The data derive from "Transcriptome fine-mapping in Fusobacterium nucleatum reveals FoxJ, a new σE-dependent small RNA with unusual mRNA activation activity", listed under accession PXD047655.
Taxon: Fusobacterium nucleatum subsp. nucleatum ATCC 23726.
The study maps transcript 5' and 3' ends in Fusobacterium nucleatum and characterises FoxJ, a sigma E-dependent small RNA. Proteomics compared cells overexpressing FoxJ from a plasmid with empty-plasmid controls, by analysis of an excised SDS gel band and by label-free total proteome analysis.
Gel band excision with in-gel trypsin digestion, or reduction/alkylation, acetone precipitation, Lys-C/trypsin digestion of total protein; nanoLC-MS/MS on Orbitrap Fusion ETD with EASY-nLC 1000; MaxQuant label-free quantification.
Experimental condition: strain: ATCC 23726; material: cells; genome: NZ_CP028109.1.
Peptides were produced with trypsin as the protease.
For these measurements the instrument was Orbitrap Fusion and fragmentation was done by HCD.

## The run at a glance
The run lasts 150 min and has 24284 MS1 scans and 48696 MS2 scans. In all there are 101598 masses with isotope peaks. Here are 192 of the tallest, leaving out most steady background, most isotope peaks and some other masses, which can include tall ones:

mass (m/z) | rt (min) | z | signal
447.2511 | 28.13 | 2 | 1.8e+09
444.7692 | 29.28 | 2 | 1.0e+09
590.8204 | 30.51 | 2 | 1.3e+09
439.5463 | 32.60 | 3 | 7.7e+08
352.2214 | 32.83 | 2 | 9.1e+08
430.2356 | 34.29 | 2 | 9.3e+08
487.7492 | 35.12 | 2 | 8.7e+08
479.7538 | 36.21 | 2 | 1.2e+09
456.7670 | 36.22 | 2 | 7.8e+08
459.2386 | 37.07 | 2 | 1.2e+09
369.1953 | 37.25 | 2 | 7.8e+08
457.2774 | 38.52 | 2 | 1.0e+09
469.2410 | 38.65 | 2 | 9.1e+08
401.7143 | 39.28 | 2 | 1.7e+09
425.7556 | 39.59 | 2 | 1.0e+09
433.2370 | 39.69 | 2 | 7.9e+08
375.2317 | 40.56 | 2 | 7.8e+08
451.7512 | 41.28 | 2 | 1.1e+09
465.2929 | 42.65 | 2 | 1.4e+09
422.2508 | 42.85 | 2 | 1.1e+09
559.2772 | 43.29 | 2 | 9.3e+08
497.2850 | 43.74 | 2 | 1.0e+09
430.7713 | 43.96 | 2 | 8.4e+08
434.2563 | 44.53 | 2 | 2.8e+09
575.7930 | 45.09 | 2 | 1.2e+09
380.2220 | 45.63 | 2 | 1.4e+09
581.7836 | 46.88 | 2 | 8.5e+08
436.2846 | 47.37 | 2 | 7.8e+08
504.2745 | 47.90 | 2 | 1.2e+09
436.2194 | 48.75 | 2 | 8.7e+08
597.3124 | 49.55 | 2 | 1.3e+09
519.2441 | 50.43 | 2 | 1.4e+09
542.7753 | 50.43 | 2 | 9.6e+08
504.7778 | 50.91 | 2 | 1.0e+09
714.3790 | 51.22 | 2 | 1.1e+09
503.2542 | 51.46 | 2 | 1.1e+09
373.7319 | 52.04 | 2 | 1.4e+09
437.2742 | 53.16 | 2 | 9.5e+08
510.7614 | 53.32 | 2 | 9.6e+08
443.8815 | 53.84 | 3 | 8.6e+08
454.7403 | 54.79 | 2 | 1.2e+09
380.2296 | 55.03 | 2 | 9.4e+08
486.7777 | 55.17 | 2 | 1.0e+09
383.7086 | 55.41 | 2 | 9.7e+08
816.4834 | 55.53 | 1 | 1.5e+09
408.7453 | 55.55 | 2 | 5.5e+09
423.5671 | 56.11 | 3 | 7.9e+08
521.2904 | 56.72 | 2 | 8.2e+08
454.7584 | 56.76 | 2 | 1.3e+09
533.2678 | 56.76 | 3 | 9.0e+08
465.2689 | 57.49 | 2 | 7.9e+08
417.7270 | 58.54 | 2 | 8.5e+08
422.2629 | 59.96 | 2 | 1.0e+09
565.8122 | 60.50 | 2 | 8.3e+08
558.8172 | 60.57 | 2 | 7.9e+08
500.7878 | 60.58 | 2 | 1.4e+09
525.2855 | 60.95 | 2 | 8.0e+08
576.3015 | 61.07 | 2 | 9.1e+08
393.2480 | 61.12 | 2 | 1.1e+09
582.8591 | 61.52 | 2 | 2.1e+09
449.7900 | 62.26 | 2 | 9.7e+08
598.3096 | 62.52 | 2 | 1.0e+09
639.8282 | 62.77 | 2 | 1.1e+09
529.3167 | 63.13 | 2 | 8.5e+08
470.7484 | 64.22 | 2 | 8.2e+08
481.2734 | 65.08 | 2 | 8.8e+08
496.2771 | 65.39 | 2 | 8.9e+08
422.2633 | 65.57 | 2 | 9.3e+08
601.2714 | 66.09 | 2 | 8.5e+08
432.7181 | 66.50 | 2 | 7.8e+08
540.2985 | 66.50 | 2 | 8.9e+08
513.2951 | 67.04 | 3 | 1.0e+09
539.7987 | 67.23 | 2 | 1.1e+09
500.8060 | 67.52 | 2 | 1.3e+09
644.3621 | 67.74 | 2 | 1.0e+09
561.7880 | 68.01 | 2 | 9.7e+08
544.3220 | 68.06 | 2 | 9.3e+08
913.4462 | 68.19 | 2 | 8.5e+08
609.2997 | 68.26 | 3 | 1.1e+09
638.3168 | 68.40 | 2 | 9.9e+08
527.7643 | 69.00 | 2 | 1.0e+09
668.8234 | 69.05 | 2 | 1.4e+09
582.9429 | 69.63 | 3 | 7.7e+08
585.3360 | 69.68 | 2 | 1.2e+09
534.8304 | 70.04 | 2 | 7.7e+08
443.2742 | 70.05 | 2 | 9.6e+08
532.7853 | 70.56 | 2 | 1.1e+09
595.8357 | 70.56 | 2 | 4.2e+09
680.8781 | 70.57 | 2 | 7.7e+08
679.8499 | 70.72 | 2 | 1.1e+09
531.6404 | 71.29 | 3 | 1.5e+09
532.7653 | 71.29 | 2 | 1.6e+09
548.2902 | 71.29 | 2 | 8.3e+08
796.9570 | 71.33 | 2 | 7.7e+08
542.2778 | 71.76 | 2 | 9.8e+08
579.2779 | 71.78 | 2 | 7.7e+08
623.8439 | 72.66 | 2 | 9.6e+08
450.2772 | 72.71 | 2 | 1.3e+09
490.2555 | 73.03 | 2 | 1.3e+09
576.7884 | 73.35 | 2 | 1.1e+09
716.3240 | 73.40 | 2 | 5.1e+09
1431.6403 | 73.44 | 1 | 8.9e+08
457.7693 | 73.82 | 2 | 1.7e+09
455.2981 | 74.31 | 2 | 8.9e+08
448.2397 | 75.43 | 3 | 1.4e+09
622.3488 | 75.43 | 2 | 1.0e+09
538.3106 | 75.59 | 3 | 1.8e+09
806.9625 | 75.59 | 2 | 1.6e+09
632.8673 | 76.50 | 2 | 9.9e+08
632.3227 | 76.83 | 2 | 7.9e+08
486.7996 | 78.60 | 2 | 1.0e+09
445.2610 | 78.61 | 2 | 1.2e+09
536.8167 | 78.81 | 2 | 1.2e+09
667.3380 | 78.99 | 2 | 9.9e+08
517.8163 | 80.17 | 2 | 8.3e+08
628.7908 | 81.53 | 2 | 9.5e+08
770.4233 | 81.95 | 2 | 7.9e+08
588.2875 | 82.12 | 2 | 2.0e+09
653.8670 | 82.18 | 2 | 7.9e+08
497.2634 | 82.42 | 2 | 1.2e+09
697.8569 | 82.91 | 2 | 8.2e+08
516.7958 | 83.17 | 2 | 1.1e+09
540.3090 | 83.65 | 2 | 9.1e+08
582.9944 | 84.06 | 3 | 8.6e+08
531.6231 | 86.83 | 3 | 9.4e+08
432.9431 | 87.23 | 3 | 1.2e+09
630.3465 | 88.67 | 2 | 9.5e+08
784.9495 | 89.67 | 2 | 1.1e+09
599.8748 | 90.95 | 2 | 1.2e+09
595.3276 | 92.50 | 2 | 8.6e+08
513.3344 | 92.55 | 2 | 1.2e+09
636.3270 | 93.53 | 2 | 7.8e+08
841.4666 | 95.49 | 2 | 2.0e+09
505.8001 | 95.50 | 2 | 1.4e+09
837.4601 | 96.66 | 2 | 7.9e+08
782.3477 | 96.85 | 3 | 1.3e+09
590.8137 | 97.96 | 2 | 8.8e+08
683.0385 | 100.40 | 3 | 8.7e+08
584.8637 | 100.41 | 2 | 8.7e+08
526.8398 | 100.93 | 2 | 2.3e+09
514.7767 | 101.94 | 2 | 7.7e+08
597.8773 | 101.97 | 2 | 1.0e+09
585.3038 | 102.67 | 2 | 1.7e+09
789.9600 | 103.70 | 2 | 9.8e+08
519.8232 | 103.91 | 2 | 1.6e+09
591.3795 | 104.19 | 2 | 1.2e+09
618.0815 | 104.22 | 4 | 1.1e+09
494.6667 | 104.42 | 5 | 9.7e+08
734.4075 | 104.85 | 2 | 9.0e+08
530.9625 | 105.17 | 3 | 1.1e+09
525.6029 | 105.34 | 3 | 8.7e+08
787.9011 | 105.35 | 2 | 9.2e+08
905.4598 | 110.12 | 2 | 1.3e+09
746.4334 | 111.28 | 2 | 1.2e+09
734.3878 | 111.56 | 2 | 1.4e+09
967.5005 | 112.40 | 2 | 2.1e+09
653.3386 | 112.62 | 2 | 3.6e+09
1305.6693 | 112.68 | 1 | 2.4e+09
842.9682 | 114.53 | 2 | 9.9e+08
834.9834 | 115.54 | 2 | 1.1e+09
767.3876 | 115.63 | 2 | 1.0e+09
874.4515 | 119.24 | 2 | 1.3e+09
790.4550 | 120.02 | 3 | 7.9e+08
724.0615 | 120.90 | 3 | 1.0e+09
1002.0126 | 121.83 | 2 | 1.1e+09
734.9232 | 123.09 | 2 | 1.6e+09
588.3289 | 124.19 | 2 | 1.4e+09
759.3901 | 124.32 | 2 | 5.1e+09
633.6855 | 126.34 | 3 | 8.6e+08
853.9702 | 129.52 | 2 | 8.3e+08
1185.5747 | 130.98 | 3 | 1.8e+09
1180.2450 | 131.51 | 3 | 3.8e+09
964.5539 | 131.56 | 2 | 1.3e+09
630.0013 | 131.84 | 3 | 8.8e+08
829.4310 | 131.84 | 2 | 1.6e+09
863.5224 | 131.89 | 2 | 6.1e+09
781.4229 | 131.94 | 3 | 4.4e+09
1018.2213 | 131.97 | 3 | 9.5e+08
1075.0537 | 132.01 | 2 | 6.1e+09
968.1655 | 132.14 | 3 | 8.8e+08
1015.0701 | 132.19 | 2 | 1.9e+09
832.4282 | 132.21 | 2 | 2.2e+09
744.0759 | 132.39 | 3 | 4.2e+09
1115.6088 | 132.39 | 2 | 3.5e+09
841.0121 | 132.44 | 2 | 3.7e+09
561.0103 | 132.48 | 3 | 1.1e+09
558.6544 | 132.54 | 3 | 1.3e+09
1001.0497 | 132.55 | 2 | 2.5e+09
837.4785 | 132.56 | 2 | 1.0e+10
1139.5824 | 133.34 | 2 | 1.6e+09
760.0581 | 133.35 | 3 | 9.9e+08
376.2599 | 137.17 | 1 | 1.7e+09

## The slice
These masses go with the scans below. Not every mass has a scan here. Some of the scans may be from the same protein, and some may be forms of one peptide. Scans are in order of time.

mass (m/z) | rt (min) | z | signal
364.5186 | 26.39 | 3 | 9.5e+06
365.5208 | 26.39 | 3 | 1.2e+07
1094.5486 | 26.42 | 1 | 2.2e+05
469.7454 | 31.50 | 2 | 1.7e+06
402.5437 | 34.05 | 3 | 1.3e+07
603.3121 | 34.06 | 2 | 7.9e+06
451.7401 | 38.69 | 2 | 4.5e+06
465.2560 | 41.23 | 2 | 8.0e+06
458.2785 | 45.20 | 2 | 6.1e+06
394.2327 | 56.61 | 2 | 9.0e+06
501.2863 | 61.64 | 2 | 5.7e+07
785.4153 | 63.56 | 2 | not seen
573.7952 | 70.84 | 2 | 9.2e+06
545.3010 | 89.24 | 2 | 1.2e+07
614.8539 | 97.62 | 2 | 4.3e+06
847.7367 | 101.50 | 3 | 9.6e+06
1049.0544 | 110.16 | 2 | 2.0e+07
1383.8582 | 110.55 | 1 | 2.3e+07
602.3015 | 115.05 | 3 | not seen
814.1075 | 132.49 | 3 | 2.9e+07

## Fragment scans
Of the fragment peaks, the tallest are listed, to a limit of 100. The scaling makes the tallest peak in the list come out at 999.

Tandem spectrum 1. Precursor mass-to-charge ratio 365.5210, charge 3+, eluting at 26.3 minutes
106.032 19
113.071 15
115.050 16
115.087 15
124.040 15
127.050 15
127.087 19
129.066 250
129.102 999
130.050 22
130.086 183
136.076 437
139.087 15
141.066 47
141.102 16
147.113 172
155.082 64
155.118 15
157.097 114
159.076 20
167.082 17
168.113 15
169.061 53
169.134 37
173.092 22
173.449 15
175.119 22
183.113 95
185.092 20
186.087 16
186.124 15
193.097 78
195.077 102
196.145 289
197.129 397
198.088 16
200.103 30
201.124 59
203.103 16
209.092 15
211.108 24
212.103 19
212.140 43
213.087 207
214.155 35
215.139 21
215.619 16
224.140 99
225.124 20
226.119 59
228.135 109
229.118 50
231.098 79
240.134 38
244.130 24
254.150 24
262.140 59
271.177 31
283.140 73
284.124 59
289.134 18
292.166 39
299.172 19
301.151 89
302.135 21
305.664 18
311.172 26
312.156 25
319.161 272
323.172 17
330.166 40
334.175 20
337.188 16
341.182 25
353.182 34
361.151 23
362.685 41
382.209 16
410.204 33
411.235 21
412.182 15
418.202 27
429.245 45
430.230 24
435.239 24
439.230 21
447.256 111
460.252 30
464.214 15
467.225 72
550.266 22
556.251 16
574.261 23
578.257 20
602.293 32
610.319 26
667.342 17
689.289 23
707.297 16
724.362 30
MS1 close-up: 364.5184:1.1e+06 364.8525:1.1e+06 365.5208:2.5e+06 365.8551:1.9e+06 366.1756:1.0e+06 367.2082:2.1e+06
Interpreted peaks: y1 147.113; y2 262.140; y3 319.161; y4 447.256; y5 610.319; y5++ 305.664; y6 667.342; y6++ 334.175; y7 724.362; y7++ 362.685; y1-H2O 129.102; y1-NH3 130.086; y2-H2O 244.130; y3-H2O 301.151; y3-NH3 302.135; y4-H2O 429.245; y4-NH3 430.230; y4-NH3++ 215.619; y8-H2O++ 418.202; b2-H2O 224.140; b2-NH3 225.124; b3-H2O 353.182; b4-H2O 410.204; b5-H2O 467.225; a2 214.155; internal-YKGD 464.214; Y immonium 136.076
Proposed peptide: QIEGGYKGDK
Match confidence: 0.99

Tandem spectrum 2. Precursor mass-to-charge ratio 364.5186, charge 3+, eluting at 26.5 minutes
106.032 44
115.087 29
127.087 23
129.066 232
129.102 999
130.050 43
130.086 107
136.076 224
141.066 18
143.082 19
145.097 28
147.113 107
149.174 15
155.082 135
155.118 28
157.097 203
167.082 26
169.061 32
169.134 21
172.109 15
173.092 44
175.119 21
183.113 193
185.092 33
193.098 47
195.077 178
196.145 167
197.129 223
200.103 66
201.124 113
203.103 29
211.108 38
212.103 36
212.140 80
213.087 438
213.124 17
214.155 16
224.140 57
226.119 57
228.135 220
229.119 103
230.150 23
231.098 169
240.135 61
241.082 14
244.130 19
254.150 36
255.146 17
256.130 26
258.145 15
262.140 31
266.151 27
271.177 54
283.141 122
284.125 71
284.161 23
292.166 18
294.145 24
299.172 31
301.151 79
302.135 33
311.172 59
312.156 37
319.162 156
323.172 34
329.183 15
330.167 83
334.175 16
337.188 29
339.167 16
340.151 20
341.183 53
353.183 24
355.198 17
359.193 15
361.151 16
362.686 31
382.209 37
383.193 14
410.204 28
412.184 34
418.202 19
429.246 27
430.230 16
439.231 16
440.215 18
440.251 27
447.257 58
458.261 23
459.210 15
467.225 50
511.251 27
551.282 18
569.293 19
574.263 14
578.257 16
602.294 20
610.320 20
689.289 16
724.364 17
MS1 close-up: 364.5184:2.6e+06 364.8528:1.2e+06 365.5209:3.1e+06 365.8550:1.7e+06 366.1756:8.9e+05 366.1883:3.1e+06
Interpreted peaks: y1 147.113; y2 262.140; y3 319.162; y4 447.257; y5 610.320; y6++ 334.175; y1-H2O 129.102; y1-NH3 130.086; y2-H2O 244.130; y3-H2O 301.151; y3-NH3 302.135; y4-H2O 429.246; y4-NH3 430.230; a2 197.129; Y immonium 136.076
Proposed peptide: (pyro)-QIEAGYKGDK
Match confidence: 0.90

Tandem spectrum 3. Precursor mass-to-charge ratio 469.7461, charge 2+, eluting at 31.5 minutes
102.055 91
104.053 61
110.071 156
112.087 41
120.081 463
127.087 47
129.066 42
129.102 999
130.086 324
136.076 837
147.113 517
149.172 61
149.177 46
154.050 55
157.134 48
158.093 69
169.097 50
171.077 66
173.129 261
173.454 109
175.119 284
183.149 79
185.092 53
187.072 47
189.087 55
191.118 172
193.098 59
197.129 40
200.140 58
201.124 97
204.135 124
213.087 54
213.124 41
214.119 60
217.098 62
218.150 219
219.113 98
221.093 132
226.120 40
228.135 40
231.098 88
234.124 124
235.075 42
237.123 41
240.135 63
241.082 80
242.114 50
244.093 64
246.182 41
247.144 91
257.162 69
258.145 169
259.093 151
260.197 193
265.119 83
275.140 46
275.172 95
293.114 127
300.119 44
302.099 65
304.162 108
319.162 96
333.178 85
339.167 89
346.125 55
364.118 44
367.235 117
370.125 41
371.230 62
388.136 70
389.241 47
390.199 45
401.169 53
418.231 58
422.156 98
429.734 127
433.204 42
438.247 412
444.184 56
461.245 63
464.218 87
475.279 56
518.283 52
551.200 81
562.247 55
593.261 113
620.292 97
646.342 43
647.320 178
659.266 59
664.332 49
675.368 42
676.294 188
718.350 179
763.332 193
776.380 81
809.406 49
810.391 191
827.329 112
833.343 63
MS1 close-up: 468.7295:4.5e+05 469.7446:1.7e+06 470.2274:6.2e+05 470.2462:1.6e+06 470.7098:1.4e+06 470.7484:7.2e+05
Interpreted peaks: y1 147.113; y2 260.197; y3 389.241; y4 518.283; y5 647.320; y6 810.391; y1-H2O 129.102; y1-NH3 130.086; y3-H2O 371.230; b2-NH3 275.140; internal-EEE-H2O 370.125; internal-EEE 388.136; internal-YEE 422.156; internal-YEEE 551.200; E immonium 102.055; Y immonium 136.076
Proposed peptide: KYEEELK
Match confidence: 0.99
Apparently also in the isolation window: ISM(ox)EMDAK, charge 2, m/z 470.71; its peaks: b2 201.124; y2 218.150; y3 333.178; y4 464.218; y5 593.261; y7 827.329

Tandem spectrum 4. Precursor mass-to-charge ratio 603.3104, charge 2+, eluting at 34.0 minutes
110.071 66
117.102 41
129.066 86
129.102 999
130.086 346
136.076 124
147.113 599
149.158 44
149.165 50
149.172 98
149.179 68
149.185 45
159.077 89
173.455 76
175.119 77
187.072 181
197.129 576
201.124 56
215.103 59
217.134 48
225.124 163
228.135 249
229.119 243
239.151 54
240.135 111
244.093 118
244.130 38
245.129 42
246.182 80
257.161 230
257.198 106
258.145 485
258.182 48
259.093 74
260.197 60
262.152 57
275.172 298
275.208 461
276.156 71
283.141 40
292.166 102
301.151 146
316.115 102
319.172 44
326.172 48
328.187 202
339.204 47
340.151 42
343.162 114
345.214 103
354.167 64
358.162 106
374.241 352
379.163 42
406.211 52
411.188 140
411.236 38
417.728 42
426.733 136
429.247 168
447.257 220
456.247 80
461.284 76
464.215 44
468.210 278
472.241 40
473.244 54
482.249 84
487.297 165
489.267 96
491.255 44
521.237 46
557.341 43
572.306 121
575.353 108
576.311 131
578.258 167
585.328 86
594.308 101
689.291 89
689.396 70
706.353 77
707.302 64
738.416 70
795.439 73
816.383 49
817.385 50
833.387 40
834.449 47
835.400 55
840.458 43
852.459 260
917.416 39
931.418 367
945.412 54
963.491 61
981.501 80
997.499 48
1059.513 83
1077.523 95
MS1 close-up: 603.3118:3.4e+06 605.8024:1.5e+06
Interpreted peaks: y1 147.113; y2 275.208; y4 447.257; y5 575.353; y6 738.416; y7 795.439; y8 852.459; y8++ 426.733; y9 981.501; y9++ 491.255; b2 225.124; b3 354.167; b4 411.188; b5 468.210; b8 816.383; b9 931.418; b10 1059.513; y1-H2O 129.102; y1-NH3 130.086; y2-H2O 257.198; y2-NH3 258.182; y4-H2O 429.247; y5-H2O 557.341; y8-H2O 834.449; y8-H2O++ 417.728; y9-H2O 963.491; y9-H2O++ 482.249; a2 197.129; a3 326.172; p-H2O++ 594.308; internal-EGG 244.093; internal-KGD 301.151; internal-GGYK 406.211; internal-YKGD 464.215; Y immonium 136.076; b8 13C 817.385
Proposed peptide: (pyro)-QIEGGYKGDKK
Match confidence: 0.99

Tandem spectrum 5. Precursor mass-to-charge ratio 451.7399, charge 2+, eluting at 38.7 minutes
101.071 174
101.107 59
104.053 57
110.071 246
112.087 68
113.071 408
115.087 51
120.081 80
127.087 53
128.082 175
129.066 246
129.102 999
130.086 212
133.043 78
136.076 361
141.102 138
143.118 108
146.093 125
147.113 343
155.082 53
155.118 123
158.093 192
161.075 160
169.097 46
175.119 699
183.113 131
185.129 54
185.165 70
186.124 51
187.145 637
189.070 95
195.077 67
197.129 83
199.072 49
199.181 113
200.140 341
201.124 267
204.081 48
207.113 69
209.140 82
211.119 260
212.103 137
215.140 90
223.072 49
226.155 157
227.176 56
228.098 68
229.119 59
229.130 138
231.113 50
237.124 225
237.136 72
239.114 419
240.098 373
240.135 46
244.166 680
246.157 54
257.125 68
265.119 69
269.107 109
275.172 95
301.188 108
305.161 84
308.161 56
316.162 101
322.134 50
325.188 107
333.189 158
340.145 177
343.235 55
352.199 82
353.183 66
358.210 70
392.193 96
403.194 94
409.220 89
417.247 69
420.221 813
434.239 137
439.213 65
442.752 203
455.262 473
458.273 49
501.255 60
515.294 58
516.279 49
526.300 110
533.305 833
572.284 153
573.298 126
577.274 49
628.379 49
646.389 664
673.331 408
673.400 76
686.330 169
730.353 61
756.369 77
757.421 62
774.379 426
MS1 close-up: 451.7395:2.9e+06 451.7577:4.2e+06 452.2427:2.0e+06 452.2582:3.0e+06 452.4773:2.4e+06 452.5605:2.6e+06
Interpreted peaks: y1 175.119; y3 409.220; y4 572.284; y5 673.331; y6 774.379; y1-NH3 158.093; y2-NH3 305.161; y3-NH3 392.193; y6-H2O 756.369; a1 101.107; R-NH3 immonium 112.087; F immonium 120.081; Y immonium 136.076
Proposed peptide: KTTYSFR
Match confidence: 0.99
Apparently also in the isolation window: QQILSSAR, charge 2, m/z 451.76; its peaks: y2 246.157; b2 257.125; y3 333.189; y4 420.221; y5 533.305; y6 646.389

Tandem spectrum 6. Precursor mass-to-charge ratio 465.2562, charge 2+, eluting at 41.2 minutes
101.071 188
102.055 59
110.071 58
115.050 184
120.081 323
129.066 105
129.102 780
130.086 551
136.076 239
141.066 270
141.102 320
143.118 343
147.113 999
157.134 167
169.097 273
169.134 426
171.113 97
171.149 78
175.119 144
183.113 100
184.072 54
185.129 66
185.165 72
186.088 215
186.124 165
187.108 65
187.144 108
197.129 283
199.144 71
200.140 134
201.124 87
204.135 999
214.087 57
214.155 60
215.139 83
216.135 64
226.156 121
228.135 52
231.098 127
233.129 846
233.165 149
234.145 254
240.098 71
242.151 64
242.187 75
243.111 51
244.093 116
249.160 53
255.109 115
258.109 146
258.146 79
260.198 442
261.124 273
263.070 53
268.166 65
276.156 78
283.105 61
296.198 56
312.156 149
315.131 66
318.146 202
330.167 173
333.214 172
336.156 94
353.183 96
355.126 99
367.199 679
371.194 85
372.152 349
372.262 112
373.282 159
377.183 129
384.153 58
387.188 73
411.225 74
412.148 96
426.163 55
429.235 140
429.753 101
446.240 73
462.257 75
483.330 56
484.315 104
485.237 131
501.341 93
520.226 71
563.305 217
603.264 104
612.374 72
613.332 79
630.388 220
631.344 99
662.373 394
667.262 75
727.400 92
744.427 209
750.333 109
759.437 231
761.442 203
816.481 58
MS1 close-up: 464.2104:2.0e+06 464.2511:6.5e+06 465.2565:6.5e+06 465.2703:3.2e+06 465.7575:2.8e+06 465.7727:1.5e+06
Interpreted peaks: y1 147.113; y2 260.198; y3 373.282; y4 501.341; y5 630.388; y6 744.427; b2 115.050; b3 186.088; y1-H2O 129.102; y1-NH3 130.086; y2-H2O 242.187; y4-H2O 483.330; y4-NH3 484.315; y5-H2O 612.374; y6-NH3 727.400; b4-NH3 283.105; b5-NH3 412.148; Q immonium 101.071; E immonium 102.055
Proposed peptide: GGANEQILK
Match confidence: 0.99
Apparently also in the isolation window: APVVTEVSK, charge 2, m/z 465.27; its peaks: b2 169.097; y2 234.145; b3 268.166; y3 333.214; y4 462.257; y5 563.305; y6 662.373; y7 761.442

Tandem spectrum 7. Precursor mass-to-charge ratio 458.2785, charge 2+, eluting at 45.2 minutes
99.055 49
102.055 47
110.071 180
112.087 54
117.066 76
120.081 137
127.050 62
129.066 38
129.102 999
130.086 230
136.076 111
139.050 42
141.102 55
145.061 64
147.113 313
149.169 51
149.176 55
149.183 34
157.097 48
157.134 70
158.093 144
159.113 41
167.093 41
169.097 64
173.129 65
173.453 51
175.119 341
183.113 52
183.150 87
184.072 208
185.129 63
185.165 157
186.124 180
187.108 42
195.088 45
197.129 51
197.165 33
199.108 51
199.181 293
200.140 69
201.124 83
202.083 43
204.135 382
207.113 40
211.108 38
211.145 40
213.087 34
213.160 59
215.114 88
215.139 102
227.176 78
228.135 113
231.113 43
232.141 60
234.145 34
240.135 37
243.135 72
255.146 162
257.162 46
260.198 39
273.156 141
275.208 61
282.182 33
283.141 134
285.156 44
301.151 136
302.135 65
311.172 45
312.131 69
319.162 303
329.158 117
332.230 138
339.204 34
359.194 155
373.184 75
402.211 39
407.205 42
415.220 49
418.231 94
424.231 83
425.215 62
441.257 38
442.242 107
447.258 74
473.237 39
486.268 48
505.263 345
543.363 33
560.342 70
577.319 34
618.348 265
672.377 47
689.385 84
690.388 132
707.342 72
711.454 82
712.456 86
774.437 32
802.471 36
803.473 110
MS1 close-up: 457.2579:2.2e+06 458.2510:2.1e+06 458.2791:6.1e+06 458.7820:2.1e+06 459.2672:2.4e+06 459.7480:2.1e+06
Interpreted peaks: y1 147.113; y2 275.208; y3 332.230; y4 447.258; y5 560.342; y6 689.385; y7 802.471; b2 227.176; y1-H2O 129.102; y1-NH3 130.086; a2 199.181; E immonium 102.055
Proposed peptide: ILELDGKK
Match confidence: 0.60
Competing matches: IIEIDGKK (0.25)

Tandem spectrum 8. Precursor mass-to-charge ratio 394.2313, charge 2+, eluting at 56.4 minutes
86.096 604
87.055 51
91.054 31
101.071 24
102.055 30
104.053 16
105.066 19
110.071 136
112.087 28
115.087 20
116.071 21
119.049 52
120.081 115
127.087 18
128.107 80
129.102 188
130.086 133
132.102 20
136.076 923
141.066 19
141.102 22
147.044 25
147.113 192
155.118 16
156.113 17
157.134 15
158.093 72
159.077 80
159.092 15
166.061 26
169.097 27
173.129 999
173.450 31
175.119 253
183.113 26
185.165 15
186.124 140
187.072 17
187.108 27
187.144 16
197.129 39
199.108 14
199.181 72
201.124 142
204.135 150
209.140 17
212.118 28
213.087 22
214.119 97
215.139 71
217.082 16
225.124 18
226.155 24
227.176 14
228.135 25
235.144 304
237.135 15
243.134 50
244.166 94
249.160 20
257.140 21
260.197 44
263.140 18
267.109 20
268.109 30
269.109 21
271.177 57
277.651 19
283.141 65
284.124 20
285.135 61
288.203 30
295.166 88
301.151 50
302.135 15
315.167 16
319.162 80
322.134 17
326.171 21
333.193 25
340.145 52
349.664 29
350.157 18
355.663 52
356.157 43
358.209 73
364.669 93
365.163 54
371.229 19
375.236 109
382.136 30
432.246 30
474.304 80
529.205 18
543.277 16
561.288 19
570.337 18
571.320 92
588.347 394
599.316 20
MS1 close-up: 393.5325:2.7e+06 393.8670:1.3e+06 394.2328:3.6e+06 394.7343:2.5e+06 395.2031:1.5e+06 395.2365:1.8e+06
Interpreted peaks: y1 147.113; y2 204.135; y3 319.162; y4 432.246; y5 561.288; b2 227.176; y1-H2O 129.102; y1-NH3 130.086; y2-H2O 186.124; y2-NH3 187.108; y3-H2O 301.151; y3-NH3 302.135; y5-H2O 543.277; a2 199.181; L/I immonium 86.096; E immonium 102.055
Proposed peptide: ILELDGK
Match confidence: 0.70
Competing matches: IIEIDGK (0.30)
Apparently also in the isolation window: SINVSLR, charge 2, m/z 394.73; its peaks: y1 175.119; b2 201.124; y2 288.203; b3 315.167; y3 375.236; y4 474.304; y5 588.347

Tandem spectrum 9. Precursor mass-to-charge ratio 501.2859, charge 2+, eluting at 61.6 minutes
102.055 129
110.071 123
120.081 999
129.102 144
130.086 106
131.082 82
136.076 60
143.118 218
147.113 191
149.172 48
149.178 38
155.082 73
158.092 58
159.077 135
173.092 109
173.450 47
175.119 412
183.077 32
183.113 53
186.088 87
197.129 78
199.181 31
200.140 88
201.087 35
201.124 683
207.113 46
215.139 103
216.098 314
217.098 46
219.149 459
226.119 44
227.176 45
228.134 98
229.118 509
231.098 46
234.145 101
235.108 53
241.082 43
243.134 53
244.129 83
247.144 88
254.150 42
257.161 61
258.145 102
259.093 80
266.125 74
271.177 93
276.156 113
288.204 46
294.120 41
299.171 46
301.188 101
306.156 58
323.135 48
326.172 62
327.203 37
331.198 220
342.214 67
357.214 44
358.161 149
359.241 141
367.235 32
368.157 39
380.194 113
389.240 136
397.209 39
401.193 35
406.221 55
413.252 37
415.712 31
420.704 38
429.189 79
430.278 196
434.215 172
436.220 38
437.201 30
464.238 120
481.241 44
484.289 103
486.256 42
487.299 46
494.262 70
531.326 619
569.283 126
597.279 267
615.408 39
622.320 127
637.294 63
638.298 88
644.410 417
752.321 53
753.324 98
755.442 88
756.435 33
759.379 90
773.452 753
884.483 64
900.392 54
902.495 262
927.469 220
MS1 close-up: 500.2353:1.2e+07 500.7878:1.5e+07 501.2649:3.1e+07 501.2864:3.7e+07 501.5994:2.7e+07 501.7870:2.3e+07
Interpreted peaks: y1 175.119; y2 288.204; y3 359.241; y4 430.278; y5 531.326; y6 644.410; y7 773.452; y8 902.495; b2 229.118; b3 358.161; y1-NH3 158.092; y2-NH3 271.177; y3-NH3 342.214; y4-NH3 413.252; y5-H2O++ 257.161; y7-H2O 755.442; y8-H2O 884.483; a2 201.124; internal-TAA-H2O 226.119; internal-TAA 244.129; internal-ITAA 357.214; E immonium 102.055
Proposed peptide: VEEITAAIR
Match confidence: 0.99
Apparently also in the isolation window: VFSAGIPAHGAYPSK, charge 3, m/z 501.27; its peaks: y1 147.113; y2 234.145; b2 247.144; y3 331.198; y4 494.262; y6 622.320; y7 759.379; y9 927.469

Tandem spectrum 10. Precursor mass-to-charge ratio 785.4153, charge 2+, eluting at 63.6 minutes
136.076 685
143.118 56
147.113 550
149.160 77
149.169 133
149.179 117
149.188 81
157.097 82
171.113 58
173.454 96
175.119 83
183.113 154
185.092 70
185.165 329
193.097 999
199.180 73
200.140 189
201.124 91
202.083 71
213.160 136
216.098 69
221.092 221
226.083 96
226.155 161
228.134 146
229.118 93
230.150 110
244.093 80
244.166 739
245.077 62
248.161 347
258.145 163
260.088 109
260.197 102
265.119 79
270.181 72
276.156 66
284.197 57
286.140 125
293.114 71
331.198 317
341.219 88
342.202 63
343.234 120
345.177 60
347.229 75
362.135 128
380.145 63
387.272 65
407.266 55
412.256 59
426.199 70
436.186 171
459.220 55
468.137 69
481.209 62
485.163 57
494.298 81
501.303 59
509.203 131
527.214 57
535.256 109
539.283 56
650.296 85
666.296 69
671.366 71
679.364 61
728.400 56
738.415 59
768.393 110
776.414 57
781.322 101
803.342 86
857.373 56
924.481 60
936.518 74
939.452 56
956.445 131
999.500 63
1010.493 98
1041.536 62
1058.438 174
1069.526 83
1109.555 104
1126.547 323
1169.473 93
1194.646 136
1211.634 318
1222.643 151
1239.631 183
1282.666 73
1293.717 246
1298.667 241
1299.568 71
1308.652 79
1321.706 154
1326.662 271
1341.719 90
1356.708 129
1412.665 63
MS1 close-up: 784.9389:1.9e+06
Interpreted peaks: y1 147.113; y2 244.166; y3 331.198; y5 501.303; b2 245.077; b7 857.373; b8 956.445; b9 1069.526; b10 1126.547; b11 1239.631; b12 1326.662; y2-H2O 226.155; b12-H2O 1308.652; a9 1041.536; a11 1211.634; a12 1298.667; p-H2O++ 776.414; internal-GIS 258.145; internal-VLG 270.181; internal-LGI 284.197
Proposed peptide: DEENNRVVLGISPK
Match confidence: 0.99

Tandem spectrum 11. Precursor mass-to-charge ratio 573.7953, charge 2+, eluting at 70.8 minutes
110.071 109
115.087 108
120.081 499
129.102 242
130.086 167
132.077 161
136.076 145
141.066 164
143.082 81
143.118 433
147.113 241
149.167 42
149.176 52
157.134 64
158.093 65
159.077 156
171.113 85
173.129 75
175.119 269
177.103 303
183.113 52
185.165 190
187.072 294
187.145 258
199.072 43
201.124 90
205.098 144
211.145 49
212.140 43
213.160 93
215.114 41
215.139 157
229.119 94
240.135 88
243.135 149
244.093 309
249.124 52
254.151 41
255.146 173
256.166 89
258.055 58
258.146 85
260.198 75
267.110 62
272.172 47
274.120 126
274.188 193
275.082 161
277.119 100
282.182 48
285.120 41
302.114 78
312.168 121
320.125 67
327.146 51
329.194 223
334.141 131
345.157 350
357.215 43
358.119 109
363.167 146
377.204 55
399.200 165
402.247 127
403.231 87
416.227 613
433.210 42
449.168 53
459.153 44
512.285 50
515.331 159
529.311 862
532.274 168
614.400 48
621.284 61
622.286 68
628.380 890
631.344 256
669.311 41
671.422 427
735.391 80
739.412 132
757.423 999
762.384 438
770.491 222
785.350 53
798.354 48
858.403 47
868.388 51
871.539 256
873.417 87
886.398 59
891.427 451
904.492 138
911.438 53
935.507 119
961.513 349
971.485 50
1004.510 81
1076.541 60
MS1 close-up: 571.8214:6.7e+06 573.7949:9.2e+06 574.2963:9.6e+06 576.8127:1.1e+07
Interpreted peaks: y1 175.119; y2 274.188; y3 403.231; y4 532.274; y5 631.344; y6 762.384; y7 891.427; y8 1004.510; b2 143.082; b3 256.166; y1-NH3 158.093; a2 115.087
Proposed peptide: AAIEMVEEVR
Match confidence: 0.90
Apparently also in the isolation window: ADGFEVISGPR, charge 2, m/z 574.29; its peaks: b2 187.072; b3 244.093; y2 272.172; y3 329.194; y4 416.227; y5 529.311; y6 628.380; y7 757.423; y8 904.492; y9 961.513; y10 1076.541

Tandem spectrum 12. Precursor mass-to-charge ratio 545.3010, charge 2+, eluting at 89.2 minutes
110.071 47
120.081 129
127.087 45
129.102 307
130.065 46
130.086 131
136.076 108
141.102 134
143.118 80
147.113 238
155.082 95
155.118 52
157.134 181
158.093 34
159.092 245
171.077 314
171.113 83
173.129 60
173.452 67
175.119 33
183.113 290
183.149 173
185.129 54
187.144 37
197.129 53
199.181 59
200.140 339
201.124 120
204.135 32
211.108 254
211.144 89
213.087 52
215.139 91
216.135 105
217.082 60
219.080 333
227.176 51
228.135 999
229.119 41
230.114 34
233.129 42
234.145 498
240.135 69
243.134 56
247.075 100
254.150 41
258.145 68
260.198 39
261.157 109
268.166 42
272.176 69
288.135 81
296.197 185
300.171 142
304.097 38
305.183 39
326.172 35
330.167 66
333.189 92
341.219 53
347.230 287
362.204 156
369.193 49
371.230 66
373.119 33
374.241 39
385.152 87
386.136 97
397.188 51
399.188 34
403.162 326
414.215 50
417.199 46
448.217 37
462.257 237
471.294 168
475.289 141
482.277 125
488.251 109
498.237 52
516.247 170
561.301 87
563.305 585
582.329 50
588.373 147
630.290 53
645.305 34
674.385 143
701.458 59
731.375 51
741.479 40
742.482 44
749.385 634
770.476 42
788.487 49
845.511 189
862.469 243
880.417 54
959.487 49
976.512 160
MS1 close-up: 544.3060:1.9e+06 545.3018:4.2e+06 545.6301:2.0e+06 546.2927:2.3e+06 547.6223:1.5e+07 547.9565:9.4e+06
Interpreted peaks: y1 147.113; y2 234.145; y3 347.230; y4 462.257; y5 563.305; y6 749.385; y7 862.469; y8 976.512; b2 228.135; b3 341.219; y1-H2O 129.102; y1-NH3 130.086; y2-H2O 216.135; y6-H2O 731.375; y8-NH3 959.487; b2-NH3 211.108; a2 200.140; internal-IS-CO 173.129; internal-IS-H2O 183.113; internal-IS 201.124; internal-TD 217.082; internal-DI 229.119; internal-IW-CO 272.176; internal-WT 288.135; internal-IW 300.171; internal-TDI 330.167; internal-WTD-H2O 385.152; internal-WTD 403.162; internal-NIW 414.215; internal-TDIS 417.199; internal-IWTD 516.247; W immonium 159.092
Proposed peptide: INIWTDISK
Match confidence: 0.99
Apparently also in the isolation window: DMGSILLGASK, charge 2, m/z 546.29; its peaks: b2 247.075; b3 304.097; y3 305.183; y4 362.204; y5 475.289; y6 588.373; y7 701.458; y8 788.487; y9 845.511

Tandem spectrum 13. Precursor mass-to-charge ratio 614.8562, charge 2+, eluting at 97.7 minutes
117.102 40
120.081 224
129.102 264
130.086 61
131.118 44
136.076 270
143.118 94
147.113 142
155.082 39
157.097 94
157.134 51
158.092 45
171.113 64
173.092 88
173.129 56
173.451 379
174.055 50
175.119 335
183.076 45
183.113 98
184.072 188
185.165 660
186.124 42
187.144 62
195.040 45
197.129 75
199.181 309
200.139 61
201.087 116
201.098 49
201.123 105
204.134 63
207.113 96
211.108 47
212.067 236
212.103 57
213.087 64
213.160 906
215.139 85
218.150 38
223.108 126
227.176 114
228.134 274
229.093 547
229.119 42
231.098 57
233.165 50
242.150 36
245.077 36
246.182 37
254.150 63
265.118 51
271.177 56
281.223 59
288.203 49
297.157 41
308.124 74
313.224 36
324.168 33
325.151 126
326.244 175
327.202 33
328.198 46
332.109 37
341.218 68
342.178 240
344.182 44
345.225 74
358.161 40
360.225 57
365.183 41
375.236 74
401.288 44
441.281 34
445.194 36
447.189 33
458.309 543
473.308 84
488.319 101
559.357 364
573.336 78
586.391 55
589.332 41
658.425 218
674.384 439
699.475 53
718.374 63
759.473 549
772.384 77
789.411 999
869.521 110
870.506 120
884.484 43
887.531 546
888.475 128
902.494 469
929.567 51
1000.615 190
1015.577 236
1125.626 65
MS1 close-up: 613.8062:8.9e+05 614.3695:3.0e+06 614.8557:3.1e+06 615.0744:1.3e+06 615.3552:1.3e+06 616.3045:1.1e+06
Interpreted peaks: y1 175.119; y2 288.203; y3 401.288; y4 488.319; y5 559.357; y6 658.425; y7 759.473; y8 887.531; y9 1000.615; b2 229.093; b3 342.178; y1-NH3 158.092; y2-NH3 271.177; y8-H2O 869.521; y8-NH3 870.506; b2-NH3 212.067; b3-H2O 324.168; b3-NH3 325.151; a2 201.098
Proposed peptide: NNLQTVASLLR
Match confidence: 0.99

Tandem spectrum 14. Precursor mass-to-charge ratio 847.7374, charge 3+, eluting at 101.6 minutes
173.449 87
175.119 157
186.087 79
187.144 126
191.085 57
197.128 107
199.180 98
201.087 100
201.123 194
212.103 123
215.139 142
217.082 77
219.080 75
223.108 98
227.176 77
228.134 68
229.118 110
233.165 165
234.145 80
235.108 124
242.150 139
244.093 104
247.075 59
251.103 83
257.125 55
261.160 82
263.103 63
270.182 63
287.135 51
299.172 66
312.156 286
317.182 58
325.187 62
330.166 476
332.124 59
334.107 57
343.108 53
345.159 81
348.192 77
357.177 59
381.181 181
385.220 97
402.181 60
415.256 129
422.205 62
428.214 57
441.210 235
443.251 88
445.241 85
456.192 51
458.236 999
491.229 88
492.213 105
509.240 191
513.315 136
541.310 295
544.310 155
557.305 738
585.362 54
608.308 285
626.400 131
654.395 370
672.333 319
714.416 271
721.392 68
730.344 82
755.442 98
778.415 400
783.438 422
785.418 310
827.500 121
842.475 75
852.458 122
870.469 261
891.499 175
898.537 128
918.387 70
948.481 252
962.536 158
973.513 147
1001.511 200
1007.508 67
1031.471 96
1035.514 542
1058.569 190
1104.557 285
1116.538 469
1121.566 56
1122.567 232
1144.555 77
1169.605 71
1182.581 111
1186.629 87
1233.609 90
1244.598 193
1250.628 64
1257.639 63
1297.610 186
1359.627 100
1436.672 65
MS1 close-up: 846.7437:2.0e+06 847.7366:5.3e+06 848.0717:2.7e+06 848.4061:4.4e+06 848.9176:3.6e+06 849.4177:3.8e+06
Interpreted peaks: no ion series assigned
Proposed peptide: no reliable match
Part of the spectrum fits: ITDLQC(cam)ALGIVQM(ox)SK, charge 2, m/z 846.94; its peaks: b2 215.139; y2 234.145; b3 330.166; y3 381.181; b4 443.251; y4 509.240; y5 608.308; y6 721.392; y7 778.415; y8 891.499; y9 962.536; y10 1122.567; y11 1250.628

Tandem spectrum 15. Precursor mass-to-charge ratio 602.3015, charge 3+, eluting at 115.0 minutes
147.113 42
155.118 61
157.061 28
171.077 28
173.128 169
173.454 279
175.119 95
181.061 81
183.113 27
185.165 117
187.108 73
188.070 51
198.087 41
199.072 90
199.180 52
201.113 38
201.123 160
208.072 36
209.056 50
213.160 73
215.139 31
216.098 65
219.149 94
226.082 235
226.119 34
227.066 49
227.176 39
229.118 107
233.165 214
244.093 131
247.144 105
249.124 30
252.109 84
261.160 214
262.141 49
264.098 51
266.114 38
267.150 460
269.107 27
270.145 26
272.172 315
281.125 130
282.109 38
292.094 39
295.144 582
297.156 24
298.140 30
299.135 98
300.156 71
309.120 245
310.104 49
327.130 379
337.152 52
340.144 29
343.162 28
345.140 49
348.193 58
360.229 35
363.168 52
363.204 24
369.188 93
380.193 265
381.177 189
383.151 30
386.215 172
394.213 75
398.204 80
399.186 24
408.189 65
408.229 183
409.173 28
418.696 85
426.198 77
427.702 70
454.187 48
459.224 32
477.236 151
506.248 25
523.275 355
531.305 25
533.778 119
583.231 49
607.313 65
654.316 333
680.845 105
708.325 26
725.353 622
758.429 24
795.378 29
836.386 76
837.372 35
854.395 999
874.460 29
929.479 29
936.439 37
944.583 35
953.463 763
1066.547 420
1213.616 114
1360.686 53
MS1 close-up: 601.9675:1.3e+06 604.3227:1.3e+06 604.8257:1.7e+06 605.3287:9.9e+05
Interpreted peaks: no ion series assigned
Proposed peptide: no reliable match
Part of the spectrum fits: ENTVFFLVEAMHNPR, charge 3, m/z 601.97; its peaks: y1 175.119; b2 244.093; y2 272.172; b3 345.140; y3 386.215; y4 523.275; y5 654.316; y6 725.353; y7 854.395; y8 953.463; y9 1066.547; y10 1213.616; y11 1360.686

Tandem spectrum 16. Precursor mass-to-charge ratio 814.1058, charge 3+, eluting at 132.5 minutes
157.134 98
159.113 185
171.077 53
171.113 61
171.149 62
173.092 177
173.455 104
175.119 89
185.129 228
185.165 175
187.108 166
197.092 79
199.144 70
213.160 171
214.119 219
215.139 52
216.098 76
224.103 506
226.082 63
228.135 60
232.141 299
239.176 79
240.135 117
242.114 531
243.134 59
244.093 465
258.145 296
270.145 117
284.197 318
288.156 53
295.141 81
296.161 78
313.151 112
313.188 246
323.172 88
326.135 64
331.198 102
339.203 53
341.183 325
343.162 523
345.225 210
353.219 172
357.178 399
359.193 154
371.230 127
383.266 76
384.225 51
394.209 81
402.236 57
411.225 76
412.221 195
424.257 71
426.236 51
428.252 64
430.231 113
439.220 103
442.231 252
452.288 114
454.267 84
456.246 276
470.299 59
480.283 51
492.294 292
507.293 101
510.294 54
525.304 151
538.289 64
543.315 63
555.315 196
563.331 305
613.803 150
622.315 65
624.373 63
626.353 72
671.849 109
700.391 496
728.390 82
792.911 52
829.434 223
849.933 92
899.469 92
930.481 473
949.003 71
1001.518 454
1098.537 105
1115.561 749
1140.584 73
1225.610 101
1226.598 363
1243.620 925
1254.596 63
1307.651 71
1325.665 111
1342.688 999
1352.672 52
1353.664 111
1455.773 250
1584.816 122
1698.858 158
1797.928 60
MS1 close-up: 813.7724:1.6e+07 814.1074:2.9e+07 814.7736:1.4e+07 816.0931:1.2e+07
Interpreted peaks: y1 175.119; y2 232.141; y3 345.225; y4 492.294; y5 563.331; y6 700.391; y7 829.434; y8 930.481; y9 1001.518; y10 1115.561; y11 1243.620; y11++ 622.315; y12 1342.688; y12++ 671.849; y13 1455.773; y13++ 728.390; y14 1584.816; y14++ 792.911; y15 1698.858; y15++ 849.933; y16 1797.928; y16++ 899.469; y17++ 949.003; b2 173.092; b4 359.193; b5 430.231; b6 543.315; y10-NH3 1098.537; y11-H2O 1225.610; y11-NH3 1226.598; y11-NH3++ 613.803; y12-NH3 1325.665; b3-H2O 242.114; b4-H2O 341.183; b5-H2O 412.221; b6-H2O 525.304; b7-H2O 624.373; a4 331.198; a5 402.236; internal-AL-CO 157.134; internal-SV-CO 159.113; internal-VA 171.113; internal-VV-CO 171.149; internal-AL 185.129; internal-LV-CO 185.165; internal-SV 187.108; internal-VV 199.144; internal-LV 213.160; internal-VN 214.119; internal-EI-CO 215.139; internal-NE-CO 216.098; internal-NE-H2O 226.082; internal-VQ 228.135; internal-SVA-H2O 240.135; internal-EI 243.134; internal-NE 244.093; internal-SVA 258.145; internal-TSV-H2O 270.145; internal-VAL 284.197; internal-TSV 288.156; internal-VVN 313.188; internal-VNE 343.162; internal-NEI 357.178; internal-SVAL 371.230; internal-VALV 383.266; internal-VVNE 442.231; internal-VNEI 456.246
Proposed peptide: ATSVALVVNEIVQNATEHAFIGR as its M+1 isotope
Match confidence: 0.99

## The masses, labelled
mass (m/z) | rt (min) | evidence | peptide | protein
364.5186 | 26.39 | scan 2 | (pyro)-QIEAGYKGDK | a variant or close relative of hppA
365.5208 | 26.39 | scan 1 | QIEGGYKGDK | hppA
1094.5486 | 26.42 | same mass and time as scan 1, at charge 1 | QIEGGYKGDK | hppA
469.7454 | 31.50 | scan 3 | KYEEELK | histidine kinase (D5RF40)
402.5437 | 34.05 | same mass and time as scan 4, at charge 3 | (pyro)-QIEGGYKGDKK | hppA
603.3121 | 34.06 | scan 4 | (pyro)-QIEGGYKGDKK | hppA
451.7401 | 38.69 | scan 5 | KTTYSFR | FN1322
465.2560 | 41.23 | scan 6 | GGANEQILK | FN1322
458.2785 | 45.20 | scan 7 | ILELDGKK (I or L uncertain) | FN1322
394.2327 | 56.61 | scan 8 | ILELDGK (I or L uncertain) | FN1322
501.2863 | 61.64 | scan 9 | VEEITAAIR | hppA
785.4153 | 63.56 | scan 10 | DEENNRVVLGISPK | FN1322
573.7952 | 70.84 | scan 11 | AAIEMVEEVR | hppA
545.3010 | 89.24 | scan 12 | INIWTDISK | FN1322
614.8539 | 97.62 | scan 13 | NNLQTVASLLR | histidine kinase (D5RF40)
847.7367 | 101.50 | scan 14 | unknown | -
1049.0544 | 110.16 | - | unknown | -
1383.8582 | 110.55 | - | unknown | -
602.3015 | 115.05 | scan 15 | unknown | -
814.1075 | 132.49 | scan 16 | ATSVALVVNEIVQNATEHAFIGR as its M+1 isotope | histidine kinase (D5RF40)

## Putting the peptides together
- Scans 1, 2, 4, 9 and 11: 5 peptides of Putative K(+)-stimulated pyrophosphate-energized sodium pump (hppA, Q8RHJ2) or of its close relatives.
- Scans 3, 13 and 16: 3 peptides of histidine kinase (HMPREF0397_1826, D5RF40). These scans cover residues 258-264, 279-289 and 369-391 of its 462 residues.
- Scans 5, 6, 7, 8, 10 and 12: 6 peptides of Putative zinc metalloprotease FN1322 (FN1322, P58819). These scans cover residues 50-56, 130-138, 143-159 and 190-203 of its 339 residues.